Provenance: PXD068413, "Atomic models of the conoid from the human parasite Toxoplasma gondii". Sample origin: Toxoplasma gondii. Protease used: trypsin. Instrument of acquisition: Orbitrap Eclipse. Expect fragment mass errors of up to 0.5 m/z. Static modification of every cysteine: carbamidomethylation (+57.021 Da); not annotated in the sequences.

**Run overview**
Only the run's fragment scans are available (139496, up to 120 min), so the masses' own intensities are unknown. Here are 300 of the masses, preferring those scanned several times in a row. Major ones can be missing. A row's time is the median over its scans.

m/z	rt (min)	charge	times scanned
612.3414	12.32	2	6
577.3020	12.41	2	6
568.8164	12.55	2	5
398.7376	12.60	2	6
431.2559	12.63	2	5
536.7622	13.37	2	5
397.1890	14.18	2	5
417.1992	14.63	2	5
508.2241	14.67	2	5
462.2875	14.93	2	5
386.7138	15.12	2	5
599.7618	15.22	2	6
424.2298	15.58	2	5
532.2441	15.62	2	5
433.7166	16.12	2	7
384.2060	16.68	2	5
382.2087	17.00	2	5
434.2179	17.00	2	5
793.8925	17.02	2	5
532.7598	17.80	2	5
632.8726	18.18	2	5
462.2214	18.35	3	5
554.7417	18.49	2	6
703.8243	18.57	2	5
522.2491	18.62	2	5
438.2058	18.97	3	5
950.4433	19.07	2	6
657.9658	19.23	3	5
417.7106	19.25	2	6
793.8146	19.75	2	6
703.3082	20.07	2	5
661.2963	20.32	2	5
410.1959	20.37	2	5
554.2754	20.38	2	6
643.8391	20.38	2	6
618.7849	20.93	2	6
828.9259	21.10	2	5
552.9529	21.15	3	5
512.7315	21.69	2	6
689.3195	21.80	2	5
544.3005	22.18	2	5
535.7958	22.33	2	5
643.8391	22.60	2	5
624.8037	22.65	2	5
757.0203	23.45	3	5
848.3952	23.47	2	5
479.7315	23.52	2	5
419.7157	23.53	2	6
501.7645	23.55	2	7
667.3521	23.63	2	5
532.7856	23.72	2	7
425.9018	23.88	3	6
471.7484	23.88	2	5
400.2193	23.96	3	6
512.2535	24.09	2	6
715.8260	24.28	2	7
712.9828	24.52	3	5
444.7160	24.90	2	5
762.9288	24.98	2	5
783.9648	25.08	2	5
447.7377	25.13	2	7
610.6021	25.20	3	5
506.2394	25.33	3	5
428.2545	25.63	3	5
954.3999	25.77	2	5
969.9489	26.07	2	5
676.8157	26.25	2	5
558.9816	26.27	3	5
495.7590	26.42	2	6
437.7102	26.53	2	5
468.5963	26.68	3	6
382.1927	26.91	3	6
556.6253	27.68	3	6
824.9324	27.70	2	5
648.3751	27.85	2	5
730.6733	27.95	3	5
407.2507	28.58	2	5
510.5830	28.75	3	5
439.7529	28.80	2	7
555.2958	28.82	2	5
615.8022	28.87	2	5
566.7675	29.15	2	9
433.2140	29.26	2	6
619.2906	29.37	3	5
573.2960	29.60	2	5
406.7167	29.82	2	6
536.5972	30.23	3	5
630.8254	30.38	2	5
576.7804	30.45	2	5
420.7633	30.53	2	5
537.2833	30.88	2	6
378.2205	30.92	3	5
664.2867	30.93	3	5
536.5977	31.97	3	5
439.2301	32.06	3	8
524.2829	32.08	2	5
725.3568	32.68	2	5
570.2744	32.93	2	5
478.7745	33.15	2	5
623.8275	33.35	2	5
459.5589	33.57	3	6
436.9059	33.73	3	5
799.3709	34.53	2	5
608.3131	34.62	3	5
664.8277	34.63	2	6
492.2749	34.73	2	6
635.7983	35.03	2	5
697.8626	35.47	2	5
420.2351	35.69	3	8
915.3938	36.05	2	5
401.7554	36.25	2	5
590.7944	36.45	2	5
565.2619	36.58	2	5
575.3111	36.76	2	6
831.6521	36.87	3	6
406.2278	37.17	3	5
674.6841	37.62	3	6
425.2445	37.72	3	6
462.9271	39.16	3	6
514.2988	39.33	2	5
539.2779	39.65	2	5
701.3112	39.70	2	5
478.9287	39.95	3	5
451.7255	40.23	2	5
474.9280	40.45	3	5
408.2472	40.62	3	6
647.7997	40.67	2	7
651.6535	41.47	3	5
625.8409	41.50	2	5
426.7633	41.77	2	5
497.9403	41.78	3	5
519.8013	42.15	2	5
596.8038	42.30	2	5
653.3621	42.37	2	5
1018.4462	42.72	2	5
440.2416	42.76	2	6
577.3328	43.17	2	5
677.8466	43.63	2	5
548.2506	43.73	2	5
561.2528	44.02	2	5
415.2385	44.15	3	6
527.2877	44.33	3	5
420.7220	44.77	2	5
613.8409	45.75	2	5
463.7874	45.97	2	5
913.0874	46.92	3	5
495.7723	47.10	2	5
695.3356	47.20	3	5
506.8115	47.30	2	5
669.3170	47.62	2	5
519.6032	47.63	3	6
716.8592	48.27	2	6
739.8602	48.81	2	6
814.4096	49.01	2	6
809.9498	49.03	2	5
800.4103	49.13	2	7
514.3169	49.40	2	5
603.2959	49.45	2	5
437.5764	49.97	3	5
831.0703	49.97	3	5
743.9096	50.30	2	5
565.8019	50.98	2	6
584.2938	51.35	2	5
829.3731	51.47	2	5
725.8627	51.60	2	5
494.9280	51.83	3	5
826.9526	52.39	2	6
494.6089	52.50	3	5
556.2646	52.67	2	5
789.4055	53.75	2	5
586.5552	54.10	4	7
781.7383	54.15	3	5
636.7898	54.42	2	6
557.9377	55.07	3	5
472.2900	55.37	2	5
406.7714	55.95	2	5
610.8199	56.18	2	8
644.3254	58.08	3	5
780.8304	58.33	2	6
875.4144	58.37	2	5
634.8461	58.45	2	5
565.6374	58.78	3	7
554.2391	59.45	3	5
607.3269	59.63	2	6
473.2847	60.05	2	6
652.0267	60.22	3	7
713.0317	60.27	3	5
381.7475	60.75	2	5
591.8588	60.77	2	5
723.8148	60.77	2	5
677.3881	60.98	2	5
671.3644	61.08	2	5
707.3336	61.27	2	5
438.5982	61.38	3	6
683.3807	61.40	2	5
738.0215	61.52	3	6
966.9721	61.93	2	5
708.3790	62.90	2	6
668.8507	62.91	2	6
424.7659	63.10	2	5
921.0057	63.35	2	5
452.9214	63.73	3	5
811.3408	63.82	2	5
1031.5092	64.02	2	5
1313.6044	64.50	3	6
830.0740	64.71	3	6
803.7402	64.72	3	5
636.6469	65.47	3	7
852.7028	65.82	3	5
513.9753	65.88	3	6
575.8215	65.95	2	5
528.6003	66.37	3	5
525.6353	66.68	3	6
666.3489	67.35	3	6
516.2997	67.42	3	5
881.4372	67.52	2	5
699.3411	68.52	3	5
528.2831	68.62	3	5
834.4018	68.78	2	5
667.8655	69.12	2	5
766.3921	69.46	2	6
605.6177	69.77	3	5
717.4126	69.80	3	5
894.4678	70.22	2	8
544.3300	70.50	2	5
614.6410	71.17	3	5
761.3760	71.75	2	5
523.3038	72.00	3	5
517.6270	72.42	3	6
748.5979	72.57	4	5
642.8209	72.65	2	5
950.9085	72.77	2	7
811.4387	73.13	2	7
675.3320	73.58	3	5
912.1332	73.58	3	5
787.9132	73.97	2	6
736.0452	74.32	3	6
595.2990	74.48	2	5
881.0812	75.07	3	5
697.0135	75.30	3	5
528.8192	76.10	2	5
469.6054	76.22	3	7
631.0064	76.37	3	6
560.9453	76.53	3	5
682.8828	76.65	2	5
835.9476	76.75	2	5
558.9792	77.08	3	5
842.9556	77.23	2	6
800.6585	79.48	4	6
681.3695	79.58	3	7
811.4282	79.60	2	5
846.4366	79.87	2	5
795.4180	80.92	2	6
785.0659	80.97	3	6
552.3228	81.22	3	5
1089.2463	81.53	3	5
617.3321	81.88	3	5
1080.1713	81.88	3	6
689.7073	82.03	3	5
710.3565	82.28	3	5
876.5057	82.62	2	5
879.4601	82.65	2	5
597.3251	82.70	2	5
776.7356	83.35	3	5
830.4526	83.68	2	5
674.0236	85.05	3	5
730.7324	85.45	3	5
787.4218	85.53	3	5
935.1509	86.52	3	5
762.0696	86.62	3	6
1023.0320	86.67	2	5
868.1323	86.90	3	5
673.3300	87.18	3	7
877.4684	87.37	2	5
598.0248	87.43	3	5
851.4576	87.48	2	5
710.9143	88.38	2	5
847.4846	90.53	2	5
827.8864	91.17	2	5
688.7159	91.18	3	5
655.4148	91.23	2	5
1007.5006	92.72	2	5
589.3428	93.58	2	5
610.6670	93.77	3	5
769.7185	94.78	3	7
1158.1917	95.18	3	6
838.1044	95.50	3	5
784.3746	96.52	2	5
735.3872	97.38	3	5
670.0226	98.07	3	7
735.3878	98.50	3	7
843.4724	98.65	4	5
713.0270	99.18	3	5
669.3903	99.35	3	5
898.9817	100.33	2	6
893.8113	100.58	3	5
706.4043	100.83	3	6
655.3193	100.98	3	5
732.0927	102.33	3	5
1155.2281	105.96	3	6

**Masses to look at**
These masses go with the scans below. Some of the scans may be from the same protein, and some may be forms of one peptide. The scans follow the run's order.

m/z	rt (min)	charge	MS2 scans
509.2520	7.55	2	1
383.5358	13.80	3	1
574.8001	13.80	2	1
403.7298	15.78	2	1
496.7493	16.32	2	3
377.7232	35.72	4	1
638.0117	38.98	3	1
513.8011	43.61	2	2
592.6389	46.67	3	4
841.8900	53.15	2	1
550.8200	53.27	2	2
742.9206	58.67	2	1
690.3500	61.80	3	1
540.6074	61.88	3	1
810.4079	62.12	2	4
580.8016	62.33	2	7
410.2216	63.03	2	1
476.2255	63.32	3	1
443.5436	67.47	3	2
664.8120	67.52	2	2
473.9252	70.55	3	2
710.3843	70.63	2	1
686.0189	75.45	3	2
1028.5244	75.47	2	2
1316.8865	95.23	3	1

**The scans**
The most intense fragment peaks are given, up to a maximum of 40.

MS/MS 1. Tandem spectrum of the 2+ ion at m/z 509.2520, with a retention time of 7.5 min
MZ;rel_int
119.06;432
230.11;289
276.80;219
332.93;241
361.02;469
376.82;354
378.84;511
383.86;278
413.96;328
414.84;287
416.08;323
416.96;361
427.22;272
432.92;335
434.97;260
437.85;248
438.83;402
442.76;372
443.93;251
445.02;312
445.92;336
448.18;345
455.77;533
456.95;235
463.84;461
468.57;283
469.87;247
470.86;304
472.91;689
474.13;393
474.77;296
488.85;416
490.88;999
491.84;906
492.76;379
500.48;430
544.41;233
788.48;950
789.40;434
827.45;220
Top candidate: TQDEAVAGAR, probability 0.90
Ion assignments:
788.48	y8
789.40	y8 iso1
500.48	precursor-H2O^2
230.11	b2
544.41	y6

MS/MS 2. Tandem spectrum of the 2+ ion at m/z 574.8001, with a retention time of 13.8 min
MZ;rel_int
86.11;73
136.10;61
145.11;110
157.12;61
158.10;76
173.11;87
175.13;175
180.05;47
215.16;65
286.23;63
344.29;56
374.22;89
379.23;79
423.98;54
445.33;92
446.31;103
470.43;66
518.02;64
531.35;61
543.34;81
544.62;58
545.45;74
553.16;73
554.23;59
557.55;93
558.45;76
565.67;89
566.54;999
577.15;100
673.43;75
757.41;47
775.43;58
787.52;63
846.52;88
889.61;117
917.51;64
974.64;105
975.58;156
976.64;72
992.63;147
Top candidate: RGAFNATGAAGR, probability 0.90
Ion assignments:
175.13	y1
975.58	y11-NH3
992.63	y11
889.61	a10
974.64	b11
565.67	precursor-H2O^2
374.22	y4
846.52	b9
158.10	y1-NH3
976.64	y11-NH3 iso1
215.16	y2-NH3
286.23	y3-NH3
157.12	y1-H2O
775.43	b8
757.41	b8-H2O

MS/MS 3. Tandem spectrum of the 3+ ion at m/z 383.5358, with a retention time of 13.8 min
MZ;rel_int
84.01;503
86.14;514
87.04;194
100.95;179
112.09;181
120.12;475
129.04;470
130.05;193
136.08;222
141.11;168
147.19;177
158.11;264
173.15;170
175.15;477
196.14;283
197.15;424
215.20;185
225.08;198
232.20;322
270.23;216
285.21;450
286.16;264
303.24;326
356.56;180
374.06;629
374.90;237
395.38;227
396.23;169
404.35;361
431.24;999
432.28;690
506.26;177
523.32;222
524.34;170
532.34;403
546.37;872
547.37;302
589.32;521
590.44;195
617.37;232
Top candidate: RGAFNATGAAGR, probability 0.99
Ion assignments:
431.24	y5
546.37	b5
175.15	y1
120.12	imm(F)
285.21	b3
197.15	b2-NH3
532.34	y6
303.24	y3
232.20	y2
547.37	b5 iso1
196.14	b2-H2O
158.11	y1-NH3
617.37	b6
215.20	y2-NH3

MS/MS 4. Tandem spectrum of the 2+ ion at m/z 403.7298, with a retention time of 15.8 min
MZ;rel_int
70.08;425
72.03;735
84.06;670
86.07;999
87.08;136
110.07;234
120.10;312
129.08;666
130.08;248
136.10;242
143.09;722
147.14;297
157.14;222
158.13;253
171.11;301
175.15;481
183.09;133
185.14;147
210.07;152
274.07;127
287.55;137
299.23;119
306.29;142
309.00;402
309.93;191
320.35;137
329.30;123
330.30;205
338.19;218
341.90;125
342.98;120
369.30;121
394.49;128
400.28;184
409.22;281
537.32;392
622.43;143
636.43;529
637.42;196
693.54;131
Top candidate: AVVQAYR, probability 0.90
Ion assignments:
72.03	imm(V)
143.09	a2
636.43	y5
175.15	y1
537.32	y4
171.11	b2
409.22	y3
158.13	y1-NH3
136.10	imm(Y)
157.14	y1-H2O
338.19	y2
637.42	y5 iso1

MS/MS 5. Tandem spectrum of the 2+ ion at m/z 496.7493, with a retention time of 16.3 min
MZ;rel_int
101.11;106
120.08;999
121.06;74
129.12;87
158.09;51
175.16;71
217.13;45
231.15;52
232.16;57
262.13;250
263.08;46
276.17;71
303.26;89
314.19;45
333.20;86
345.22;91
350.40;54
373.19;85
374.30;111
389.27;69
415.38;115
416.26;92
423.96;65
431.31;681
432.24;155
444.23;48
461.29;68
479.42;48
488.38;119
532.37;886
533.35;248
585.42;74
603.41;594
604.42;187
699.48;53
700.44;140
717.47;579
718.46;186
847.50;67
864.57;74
Against scan 3, this peptide measures about 156.10 Da lighter. Recurring here: scan 3's y1, y2, y3, y5 and y6. Shifted by that mass: scan 3's b3 to 129.12 (b2 here), b6 to 461.29 (b5 here).
Top candidate: GAFNATGAAGR, probability 0.99
Ion assignments:
120.08	imm(F)
532.37	y6
431.31	y5
603.41	y7
717.47	y8
533.35	y6 iso1
604.42	y7 iso1
718.46	y8 iso1
432.24	y5 iso1
700.44	y8-NH3
374.30	y4
101.11	a2
303.26	y3
129.12	b2
373.19	b4-NH3
864.57	y9
585.42	y7-H2O
276.17	b3
175.16	y1
461.29	b5
847.50	y9-NH3
232.16	y2
350.40	y8-H2O^2
699.48	y8-H2O
158.09	y1-NH3
444.23	b5-NH3

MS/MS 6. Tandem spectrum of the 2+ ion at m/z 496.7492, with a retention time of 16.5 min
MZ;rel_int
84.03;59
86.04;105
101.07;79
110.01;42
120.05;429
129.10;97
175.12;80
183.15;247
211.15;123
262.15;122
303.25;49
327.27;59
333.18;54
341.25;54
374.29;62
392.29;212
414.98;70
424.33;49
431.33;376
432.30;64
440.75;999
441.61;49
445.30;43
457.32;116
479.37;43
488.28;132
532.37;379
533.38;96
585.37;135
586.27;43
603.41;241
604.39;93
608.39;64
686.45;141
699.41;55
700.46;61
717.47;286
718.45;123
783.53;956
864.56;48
The same precursor as scan 5 and at about the same time. Recurring here: that scan's y1, y3, y4, y5, y6, y7, y8 and y9.
Top candidate: GAFNATGAAGR, probability 0.99
Ion assignments:
120.05	imm(F)
532.37	y6
431.33	y5
717.47	y8
603.41	y7
585.37	y7-H2O
718.45	y8 iso1
129.10	b2
533.38	y6 iso1
604.39	y7 iso1
175.12	y1
101.07	a2
432.30	y5 iso1
374.29	y4
700.46	y8-NH3
699.41	y8-H2O
303.25	y3
864.56	y9
586.27	y7-H2O iso1

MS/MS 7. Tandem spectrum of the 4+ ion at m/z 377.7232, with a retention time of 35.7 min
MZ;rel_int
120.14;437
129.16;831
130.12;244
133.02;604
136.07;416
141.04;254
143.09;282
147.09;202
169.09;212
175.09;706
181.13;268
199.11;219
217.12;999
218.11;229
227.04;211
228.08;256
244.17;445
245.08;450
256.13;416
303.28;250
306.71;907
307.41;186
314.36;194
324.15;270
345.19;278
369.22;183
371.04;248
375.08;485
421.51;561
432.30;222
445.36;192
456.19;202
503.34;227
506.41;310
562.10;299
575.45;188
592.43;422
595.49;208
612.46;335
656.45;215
Top candidate: no confident match

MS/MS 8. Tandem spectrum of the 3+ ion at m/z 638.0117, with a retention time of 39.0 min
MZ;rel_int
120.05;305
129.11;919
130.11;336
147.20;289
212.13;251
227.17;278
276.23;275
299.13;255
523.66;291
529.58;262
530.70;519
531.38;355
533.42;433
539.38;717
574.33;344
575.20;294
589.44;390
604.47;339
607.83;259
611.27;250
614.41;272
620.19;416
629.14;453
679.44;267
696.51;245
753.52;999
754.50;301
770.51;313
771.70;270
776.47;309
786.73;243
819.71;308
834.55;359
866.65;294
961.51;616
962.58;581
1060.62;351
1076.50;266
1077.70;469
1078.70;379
Top candidate: no reliable match

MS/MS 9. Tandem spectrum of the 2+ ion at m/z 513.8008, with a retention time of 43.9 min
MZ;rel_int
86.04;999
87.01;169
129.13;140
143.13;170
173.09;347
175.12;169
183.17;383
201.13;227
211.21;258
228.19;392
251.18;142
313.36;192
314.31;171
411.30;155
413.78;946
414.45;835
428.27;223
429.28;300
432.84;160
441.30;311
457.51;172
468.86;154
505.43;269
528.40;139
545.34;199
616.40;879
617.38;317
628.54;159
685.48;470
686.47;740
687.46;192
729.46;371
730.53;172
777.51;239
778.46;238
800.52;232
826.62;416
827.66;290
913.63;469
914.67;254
Top candidate: LSPLAQELR, probability 0.95
Ion assignments:
413.78	y7^2
616.40	y5
913.63	y8
826.62	y7
183.17	b2-H2O
729.46	y6
173.09	a2
617.38	y5 iso1
914.67	y8 iso1
201.13	b2
545.34	y4
457.51	y8^2
730.53	y6 iso1
175.12	y1
411.30	b4
528.40	y4-NH3

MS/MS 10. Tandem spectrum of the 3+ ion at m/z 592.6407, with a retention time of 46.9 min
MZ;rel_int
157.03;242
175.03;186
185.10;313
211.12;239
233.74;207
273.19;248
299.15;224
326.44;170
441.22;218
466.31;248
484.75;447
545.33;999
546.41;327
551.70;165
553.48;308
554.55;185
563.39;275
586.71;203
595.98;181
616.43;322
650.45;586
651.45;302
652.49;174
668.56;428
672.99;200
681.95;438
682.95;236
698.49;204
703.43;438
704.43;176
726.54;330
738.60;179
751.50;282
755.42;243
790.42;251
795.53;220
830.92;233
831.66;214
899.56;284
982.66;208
Top candidate: RILGLDSSGSSSAPLCR, probability 0.99
Ion assignments:
545.33	y4
650.45	b6-H2O
703.43	y6
668.56	b6
546.41	y4 iso1
616.43	y5
553.48	b5
651.45	b6-H2O iso1
899.56	b9
790.42	y7
273.19	y4^2
755.42	b7
586.71	precursor-H2O^3
704.43	y6 iso1

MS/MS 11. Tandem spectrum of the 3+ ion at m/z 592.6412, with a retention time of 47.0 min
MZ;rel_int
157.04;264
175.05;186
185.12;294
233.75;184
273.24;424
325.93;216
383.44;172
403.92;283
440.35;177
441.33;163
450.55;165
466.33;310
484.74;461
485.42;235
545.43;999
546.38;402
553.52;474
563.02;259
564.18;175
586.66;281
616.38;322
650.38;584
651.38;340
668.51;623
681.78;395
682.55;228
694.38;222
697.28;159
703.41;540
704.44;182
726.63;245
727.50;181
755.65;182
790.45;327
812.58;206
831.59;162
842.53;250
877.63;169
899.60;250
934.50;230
Same precursor as scan 10 and at about the same time. The peaks in common include that scan's b5, b6, b9, y4, y4^2, y5, y6 and y7.
Top candidate: RILGLDSSGSSSAPLCR, probability 0.99
Ion assignments:
545.43	y4
668.51	b6
703.41	y6
553.52	b5
273.24	y4^2
546.38	y4 iso1
790.45	y7
616.38	y5
586.66	precursor-H2O^3
899.60	b9
842.53	b8
934.50	y9
175.05	y1
704.44	y6 iso1
440.35	b4
383.44	b3
450.55	b9^2
697.28	y14^2

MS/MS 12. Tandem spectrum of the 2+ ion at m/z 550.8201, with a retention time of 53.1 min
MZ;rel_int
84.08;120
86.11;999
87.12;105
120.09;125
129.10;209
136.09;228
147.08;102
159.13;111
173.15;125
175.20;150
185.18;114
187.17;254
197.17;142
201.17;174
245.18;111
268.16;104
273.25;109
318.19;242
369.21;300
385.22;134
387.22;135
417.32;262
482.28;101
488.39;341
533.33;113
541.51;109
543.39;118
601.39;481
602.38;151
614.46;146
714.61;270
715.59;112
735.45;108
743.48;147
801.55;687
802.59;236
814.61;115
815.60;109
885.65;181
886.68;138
Top candidate: ADISIIAVGNK, probability 0.99
Ion assignments:
86.11	imm(L/I)
801.55	y8
601.39	y6
488.39	y5
369.21	b4-H2O
714.61	y7
417.32	y4
187.17	b2
318.19	y3
802.59	y8 iso1
129.10	y1-H2O
602.38	y6 iso1
387.22	b4
715.59	y7 iso1
159.13	a2
147.08	y1
482.28	b5-H2O

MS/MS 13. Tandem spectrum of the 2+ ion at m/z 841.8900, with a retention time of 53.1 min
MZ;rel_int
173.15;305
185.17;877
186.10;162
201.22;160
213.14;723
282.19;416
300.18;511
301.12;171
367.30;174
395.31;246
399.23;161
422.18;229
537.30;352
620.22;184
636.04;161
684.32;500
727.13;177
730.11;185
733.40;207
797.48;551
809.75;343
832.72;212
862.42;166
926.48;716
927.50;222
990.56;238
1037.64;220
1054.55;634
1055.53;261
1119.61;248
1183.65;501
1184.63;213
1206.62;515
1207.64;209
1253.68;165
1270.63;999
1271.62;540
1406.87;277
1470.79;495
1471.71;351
Top candidate: LVSLSEQELM(ox)DCSR, probability 0.99
Ion assignments:
1270.63	y10
185.17	a2
213.14	b2
926.48	y7
1054.55	y8
797.48	y6
1271.62	y10 iso1
300.18	b3
1183.65	y9
684.32	y5
1470.79	y12
282.19	b3-H2O
537.30	y4
1471.71	y12 iso1
1055.53	y8 iso1
395.31	b4-H2O
422.18	y3
927.50	y7 iso1
1184.63	y9 iso1
727.13	y12-H2O^2
636.04	y10^2

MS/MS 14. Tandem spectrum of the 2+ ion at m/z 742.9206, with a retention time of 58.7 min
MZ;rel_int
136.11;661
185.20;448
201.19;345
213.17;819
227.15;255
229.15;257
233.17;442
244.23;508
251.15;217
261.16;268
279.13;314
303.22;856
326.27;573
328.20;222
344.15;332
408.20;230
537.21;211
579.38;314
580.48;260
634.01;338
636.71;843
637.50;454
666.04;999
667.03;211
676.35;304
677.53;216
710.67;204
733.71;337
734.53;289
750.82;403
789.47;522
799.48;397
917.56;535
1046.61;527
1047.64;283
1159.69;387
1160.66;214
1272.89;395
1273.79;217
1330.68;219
Top candidate: VILLEKLEEDQR, probability 0.99
Ion assignments:
303.22	y2
213.17	b2
326.27	b3
917.56	y7
1046.61	y8
789.47	y6
185.20	a2
1272.89	y10
1159.69	y9
733.71	precursor-H2O^2
676.35	y5
1047.64	y8 iso1
1273.79	y10 iso1
1160.66	y9 iso1

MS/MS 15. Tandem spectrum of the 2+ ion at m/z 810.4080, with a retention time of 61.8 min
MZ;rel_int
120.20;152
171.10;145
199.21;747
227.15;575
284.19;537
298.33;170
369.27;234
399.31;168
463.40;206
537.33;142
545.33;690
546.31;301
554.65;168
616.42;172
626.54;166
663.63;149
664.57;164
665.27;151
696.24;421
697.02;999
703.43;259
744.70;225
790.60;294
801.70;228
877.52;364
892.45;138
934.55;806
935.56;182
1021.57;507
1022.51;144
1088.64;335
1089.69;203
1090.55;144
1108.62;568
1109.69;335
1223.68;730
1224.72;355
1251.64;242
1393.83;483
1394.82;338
Relative to scan 10, the neutral mass is about 156.10 Da lighter. Recurring here: scan 10's y4, y5, y6 and y7.
Top candidate: ILGLDSSGSSSAPLCR, probability 0.99
Ion assignments:
934.55	y9
199.21	a2
1223.68	y12
545.33	y4
227.15	b2
1108.62	y11
284.19	b3
1021.57	y10
1393.83	y14
877.52	y8
1224.72	y12 iso1
1394.82	y14 iso1
1109.69	y11 iso1
546.31	y4 iso1
790.60	y7
703.43	y6
369.27	a4
801.70	precursor-H2O^2
935.56	y9 iso1
616.42	y5
1022.51	y10 iso1

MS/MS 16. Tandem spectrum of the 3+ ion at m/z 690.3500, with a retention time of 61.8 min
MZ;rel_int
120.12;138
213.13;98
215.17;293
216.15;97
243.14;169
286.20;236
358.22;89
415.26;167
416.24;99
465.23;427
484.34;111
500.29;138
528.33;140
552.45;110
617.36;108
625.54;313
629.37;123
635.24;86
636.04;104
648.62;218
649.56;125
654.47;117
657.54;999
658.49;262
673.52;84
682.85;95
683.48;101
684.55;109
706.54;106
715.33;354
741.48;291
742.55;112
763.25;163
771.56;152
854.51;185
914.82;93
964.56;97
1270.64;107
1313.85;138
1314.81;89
Top candidate: IEDGLIDPNTM(ox)ISGIHATR, probability 0.99
Ion assignments:
657.54	y12^2
715.33	y13^2
215.17	a2
741.48	y7
648.62	y12-H2O^2
854.51	y8
243.14	b2
415.26	b4
771.56	y14^2
528.33	b5
1313.85	y12
654.47	y6
742.55	y7 iso1
484.34	y4
684.55	precursor-H2O^3
358.22	b3
1314.81	y12 iso1

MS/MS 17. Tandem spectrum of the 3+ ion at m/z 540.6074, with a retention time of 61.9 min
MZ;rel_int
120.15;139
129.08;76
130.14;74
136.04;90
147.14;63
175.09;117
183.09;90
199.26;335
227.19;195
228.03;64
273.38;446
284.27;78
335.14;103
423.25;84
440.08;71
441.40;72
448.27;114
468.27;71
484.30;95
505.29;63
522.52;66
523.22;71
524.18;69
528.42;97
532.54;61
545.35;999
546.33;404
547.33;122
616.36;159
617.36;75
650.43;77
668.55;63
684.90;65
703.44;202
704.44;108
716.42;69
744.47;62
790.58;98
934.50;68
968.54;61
Same neutral mass as scan 15, in a different charge state and at about the same time. Shared peaks include that scan's b2, b3, y4, y5, y6, y7 and y9.
Top candidate: ILGLDSSGSSSAPLCR, probability 0.99
Ion assignments:
545.35	y4
273.38	y4^2
546.33	y4 iso1
199.26	a2
703.44	y6
227.19	b2
616.36	y5
175.09	y1
448.27	y3
704.44	y6 iso1
335.14	y2
790.58	y7
484.30	a5
284.27	b3
617.36	y5 iso1
934.50	y9

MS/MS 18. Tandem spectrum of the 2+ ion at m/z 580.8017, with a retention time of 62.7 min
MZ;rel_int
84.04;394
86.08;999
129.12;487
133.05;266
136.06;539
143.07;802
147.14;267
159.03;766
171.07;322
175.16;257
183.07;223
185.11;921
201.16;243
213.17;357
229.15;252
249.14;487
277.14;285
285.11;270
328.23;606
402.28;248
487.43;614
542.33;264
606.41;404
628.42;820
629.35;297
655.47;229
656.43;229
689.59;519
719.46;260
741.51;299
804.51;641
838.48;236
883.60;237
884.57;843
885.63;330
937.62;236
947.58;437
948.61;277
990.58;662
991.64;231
Top candidate: AVWDSAEAALK, probability 0.90
Ion assignments:
86.08	imm(L/I)
143.07	a2
159.03	imm(W)
990.58	y9
804.51	y8
689.59	y7
129.12	y1-H2O
171.07	b2
741.51	b7-H2O
147.14	y1
402.28	y4
883.60	b9-H2O
991.64	y9 iso1

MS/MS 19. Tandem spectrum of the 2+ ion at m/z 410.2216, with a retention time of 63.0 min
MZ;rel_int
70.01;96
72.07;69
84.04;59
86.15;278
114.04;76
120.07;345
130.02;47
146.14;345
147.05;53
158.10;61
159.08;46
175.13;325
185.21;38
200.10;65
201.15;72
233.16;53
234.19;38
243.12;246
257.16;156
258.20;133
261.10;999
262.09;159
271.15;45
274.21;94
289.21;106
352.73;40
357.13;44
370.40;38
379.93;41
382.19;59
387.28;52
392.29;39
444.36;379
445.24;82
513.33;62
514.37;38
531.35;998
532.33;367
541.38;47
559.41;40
Top candidate: no reliable match

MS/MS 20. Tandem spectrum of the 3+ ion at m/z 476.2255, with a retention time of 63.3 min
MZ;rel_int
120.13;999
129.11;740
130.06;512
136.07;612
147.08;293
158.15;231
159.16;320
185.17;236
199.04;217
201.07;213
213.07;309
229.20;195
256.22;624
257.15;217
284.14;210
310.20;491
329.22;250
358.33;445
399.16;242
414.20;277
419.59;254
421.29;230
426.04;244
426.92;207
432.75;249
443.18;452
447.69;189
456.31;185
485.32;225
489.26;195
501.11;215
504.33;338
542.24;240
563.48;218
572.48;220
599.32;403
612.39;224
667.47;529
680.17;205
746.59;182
Top candidate: unassigned

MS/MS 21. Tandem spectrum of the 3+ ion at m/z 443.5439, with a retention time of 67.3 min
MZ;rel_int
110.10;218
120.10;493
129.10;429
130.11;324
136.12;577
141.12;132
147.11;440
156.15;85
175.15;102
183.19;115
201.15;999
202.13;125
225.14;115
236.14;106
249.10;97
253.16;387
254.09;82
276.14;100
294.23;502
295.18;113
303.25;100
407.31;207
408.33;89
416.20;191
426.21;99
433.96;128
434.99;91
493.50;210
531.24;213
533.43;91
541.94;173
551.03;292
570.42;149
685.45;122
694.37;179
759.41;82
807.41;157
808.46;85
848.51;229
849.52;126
Top candidate: DLDHYDYLFK, probability 0.99
Ion assignments:
201.15	a2
136.12	imm(Y)
294.23	y2
120.10	imm(F)
147.11	y1
129.10	y1-H2O
551.03	y8^2
848.51	y6
110.10	imm(H)
493.50	y7^2
407.31	y3
541.94	y8-H2O^2
570.42	y4
849.52	y6 iso1
685.45	y5
759.41	b6

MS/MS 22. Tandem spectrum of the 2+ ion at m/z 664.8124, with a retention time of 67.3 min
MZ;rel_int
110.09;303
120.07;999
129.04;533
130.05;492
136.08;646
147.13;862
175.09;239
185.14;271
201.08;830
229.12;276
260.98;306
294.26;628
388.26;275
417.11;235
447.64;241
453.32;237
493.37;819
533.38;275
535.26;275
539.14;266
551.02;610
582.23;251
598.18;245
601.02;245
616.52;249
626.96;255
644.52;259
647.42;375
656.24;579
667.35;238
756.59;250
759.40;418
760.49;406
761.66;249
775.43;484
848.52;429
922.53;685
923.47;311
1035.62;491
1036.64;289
The same neutral mass as scan 21, in a different charge state and at about the same time. Shared peaks include that scan's b6, y1, y2, y6, y7^2 and y8^2.
Top candidate: DLDHYDYLFK, probability 0.99
Ion assignments:
120.07	imm(F)
147.13	y1
201.08	a2
493.37	y7^2
922.53	b7
136.08	imm(Y)
294.26	y2
551.02	y8^2
656.24	precursor-H2O^2
129.04	y1-H2O
1035.62	b8
848.52	y6
759.40	b6
923.47	b7 iso1
110.09	imm(H)
1036.64	b8 iso1
229.12	b2
644.52	b5
667.35	y5-H2O
453.32	a4

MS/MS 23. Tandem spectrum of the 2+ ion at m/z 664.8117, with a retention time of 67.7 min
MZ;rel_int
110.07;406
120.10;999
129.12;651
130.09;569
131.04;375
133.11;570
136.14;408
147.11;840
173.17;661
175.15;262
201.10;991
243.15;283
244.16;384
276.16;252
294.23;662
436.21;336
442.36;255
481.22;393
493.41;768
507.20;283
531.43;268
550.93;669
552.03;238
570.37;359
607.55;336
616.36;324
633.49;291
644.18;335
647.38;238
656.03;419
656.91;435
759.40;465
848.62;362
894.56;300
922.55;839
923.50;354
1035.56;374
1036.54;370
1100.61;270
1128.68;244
Same neutral mass as scan 21, at another charge and at about the same time. Shared peaks include that scan's b6, y1, y2, y4, y6, y7^2 and y8^2.
Top candidate: DLDHYDYLFK, probability 0.99
Ion assignments:
120.10	imm(F)
201.10	a2
147.11	y1
922.55	b7
493.41	y7^2
550.93	y8^2
294.23	y2
129.12	y1-H2O
759.40	b6
656.03	precursor-H2O^2
136.14	imm(Y)
110.07	imm(H)
481.22	b4
1035.56	b8
848.62	y6
570.37	y4
923.50	b7 iso1
607.55	y9^2
644.18	b5
1100.61	y8
276.16	y2-H2O

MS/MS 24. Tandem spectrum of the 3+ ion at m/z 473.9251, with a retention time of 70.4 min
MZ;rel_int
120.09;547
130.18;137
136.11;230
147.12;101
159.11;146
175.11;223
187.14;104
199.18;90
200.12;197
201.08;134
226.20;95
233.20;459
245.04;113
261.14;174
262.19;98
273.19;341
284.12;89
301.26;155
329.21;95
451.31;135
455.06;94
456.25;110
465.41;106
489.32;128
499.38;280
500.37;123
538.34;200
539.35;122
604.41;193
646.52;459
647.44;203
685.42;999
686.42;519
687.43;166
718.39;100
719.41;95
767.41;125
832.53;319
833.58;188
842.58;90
Top candidate: GAAGALLVYDISNR, probability 0.90
Ion assignments:
646.52	y12^2
136.11	imm(Y)
175.11	y1
200.12	b3
604.41	y5
489.32	y4
767.41	y6

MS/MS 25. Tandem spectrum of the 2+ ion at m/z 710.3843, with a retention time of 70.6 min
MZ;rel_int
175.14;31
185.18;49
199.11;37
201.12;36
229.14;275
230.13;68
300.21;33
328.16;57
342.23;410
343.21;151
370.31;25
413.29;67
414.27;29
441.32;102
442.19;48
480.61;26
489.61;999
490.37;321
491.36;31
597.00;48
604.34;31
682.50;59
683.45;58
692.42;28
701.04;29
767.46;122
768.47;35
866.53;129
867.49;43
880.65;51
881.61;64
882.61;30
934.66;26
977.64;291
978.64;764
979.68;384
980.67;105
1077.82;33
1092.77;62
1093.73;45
Same neutral mass as scan 24, in a different charge state and at about the same time. Recurring here: scan 24's y1, y4, y5 and y6.
Top candidate: GAAGALLVYDISNR, probability 0.99
Ion assignments:
489.61	y4
229.14	a4
866.53	y7
767.46	y6
441.32	b6
413.29	a6
1092.77	y9
328.16	b5
1093.73	y9 iso1
867.49	y7 iso1
768.47	y6 iso1
300.21	a5
175.14	y1
604.34	y5

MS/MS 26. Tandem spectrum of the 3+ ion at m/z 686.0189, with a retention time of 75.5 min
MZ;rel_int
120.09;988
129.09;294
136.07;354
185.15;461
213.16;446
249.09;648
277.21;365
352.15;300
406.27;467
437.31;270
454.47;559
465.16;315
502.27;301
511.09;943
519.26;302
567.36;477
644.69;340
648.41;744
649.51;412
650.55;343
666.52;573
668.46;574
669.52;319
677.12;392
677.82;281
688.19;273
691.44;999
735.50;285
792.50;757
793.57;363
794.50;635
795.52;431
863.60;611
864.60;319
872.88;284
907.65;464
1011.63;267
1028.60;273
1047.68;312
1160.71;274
Top candidate: LYEINAPSGTFAGSPYLQK, probability 0.90
Ion assignments:
120.09	imm(F)
792.50	y7
648.41	y5
863.60	y8
406.27	b3
649.51	y5 iso1
677.12	y13^2
277.21	b2
793.57	y7 iso1
136.07	imm(Y)
864.60	y8 iso1
519.26	b4
129.09	y1-H2O or y2-H2O^2
735.50	y6
1028.60	b10-H2O

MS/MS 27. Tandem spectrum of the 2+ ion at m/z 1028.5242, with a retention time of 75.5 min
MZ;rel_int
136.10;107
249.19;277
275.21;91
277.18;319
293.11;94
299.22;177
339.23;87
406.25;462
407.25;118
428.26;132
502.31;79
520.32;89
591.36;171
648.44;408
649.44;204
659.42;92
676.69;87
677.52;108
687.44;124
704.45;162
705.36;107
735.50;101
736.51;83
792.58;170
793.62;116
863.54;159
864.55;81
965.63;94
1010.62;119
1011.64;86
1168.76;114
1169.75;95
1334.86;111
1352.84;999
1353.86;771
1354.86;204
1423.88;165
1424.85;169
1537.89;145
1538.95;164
Same neutral mass as scan 26, at another charge and at about the same time. Recurring here: scan 26's b2, b3, y5, y6, y7 and y8.
Top candidate: LYEINAPSGTFAGSPYLQK, probability 0.99
Ion assignments:
1352.84	y13
1353.86	y13 iso1
406.25	b3
648.44	y5
277.18	b2
249.19	a2
649.44	y5 iso1
792.58	y7
1424.85	y14 iso1
1423.88	y14
1538.95	y15 iso1
704.45	b6
863.54	y8
1537.89	y15
687.44	b6-NH3
1010.62	y9
407.25	b3 iso1
1168.76	y11
1334.86	y13-H2O
136.10	imm(Y)
735.50	y6
1169.75	y11 iso1
275.21	y2
1011.64	y9 iso1
864.55	y8 iso1
502.31	b4-NH3

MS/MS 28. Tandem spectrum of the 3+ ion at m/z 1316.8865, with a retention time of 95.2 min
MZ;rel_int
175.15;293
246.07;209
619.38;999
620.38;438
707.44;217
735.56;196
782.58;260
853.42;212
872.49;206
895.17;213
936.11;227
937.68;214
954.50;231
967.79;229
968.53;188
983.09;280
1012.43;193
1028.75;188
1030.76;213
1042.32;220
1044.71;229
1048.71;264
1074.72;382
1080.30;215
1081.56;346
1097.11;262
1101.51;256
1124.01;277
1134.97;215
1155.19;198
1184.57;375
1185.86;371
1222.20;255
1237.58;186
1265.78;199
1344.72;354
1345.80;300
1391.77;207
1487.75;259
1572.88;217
Top candidate: AEGNQSCSGGEM(ox)NDAFQYVLDSGGICSEDAYPYLAR via the M+1 peak, probability 0.85; else none of these, probability 0.15
Ion assignments:
619.38	y5
620.38	y5 iso1
1074.72	y19^2
1184.57	y10
1344.72	y11
1345.80	y11 iso1
175.15	y1
782.58	y6
853.42	y7
246.07	y2
968.53	y8

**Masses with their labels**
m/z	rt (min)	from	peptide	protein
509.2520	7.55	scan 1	TQDEAVAGAR	threonine--tRNA ligase (S8EWL8)
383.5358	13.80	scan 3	RGAFNATGAAGR	Mitochondria-associated granulocyte macrophage CSF signaling molecule, putative (A0A125YFU2)
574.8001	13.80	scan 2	RGAFNATGAAGR	Mitochondria-associated granulocyte macrophage CSF signaling molecule, putative (A0A125YFU2)
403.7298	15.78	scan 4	AVVQAYR	Mitochondria-associated granulocyte macrophage CSF signaling molecule, putative (A0A125YFU2)
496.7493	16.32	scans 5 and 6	GAFNATGAAGR	Mitochondria-associated granulocyte macrophage CSF signaling molecule, putative (A0A125YFU2)
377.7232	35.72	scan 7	not assigned	-
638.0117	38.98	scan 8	not assigned	-
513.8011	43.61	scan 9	LSPLAQELR	APOA1 of Bos taurus, a contaminant
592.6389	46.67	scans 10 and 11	RILGLDSSGSSSAPLCR	Mitochondria-associated granulocyte macrophage CSF signaling molecule, putative (A0A125YFU2)
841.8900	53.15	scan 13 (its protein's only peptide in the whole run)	LVSLSEQELM(ox)DCSR	CPL (rests on one peptide)
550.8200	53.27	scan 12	ADISIIAVGNK	Ras family protein (A0A125YZS9)
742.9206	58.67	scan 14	VILLEKLEEDQR	Mitochondria-associated granulocyte macrophage CSF signaling molecule, putative (A0A125YFU2)
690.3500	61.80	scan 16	IEDGLIDPNTM(ox)ISGIHATR	Ras family protein (A0A125YZS9)
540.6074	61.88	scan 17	ILGLDSSGSSSAPLCR	Mitochondria-associated granulocyte macrophage CSF signaling molecule, putative (A0A125YFU2)
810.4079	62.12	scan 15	ILGLDSSGSSSAPLCR	Mitochondria-associated granulocyte macrophage CSF signaling molecule, putative (A0A125YFU2)
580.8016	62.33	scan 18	AVWDSAEAALK	threonine--tRNA ligase (S8EWL8)
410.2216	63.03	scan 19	not assigned	-
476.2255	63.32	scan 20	not assigned	-
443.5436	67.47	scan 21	DLDHYDYLFK	Ras family protein (A0A125YZS9)
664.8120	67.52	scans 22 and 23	DLDHYDYLFK	Ras family protein (A0A125YZS9)
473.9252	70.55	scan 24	GAAGALLVYDISNR	Ras family protein (A0A125YZS9)
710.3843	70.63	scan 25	GAAGALLVYDISNR	Ras family protein (A0A125YZS9)
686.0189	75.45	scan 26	LYEINAPSGTFAGSPYLQK	Mitochondria-associated granulocyte macrophage CSF signaling molecule, putative (A0A125YFU2)
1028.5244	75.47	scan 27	LYEINAPSGTFAGSPYLQK	Mitochondria-associated granulocyte macrophage CSF signaling molecule, putative (A0A125YFU2)
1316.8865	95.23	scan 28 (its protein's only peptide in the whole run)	AEGNQSCSGGEM(ox)NDAFQYVLDSGGICSEDAYPYLAR via the M+1 peak	CPL (rests on one peptide)

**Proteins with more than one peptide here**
- Scans 1 and 18: 2 peptides of threonine--tRNA ligase (TGME49_300260, S8EWL8). These scans cover residues 585-595 and 652-661 of its 844 residues.
- Scans 2, 3, 4, 5, 6, 10, 11, 14, 15, 17, 26 and 27: 7 peptides of Mitochondria-associated granulocyte macrophage CSF signaling molecule, putative (TGME49_249910, A0A125YFU2). These scans cover residues 24-30, 35-46, 62-78, 88-106 and 113-124 of its 136 residues.
- Scans 12, 16, 21, 22, 23, 24 and 25: 4 peptides of Ras family protein (TGME49_257340, A0A125YZS9). These scans cover residues 7-16, 86-99, 118-128 and 179-197 of its 214 residues.
- Scans 13 and 28: 2 peptides of Cathepsin CPL (CPL, A0A125YST9). These scans cover residues 249-298 of its 422 residues.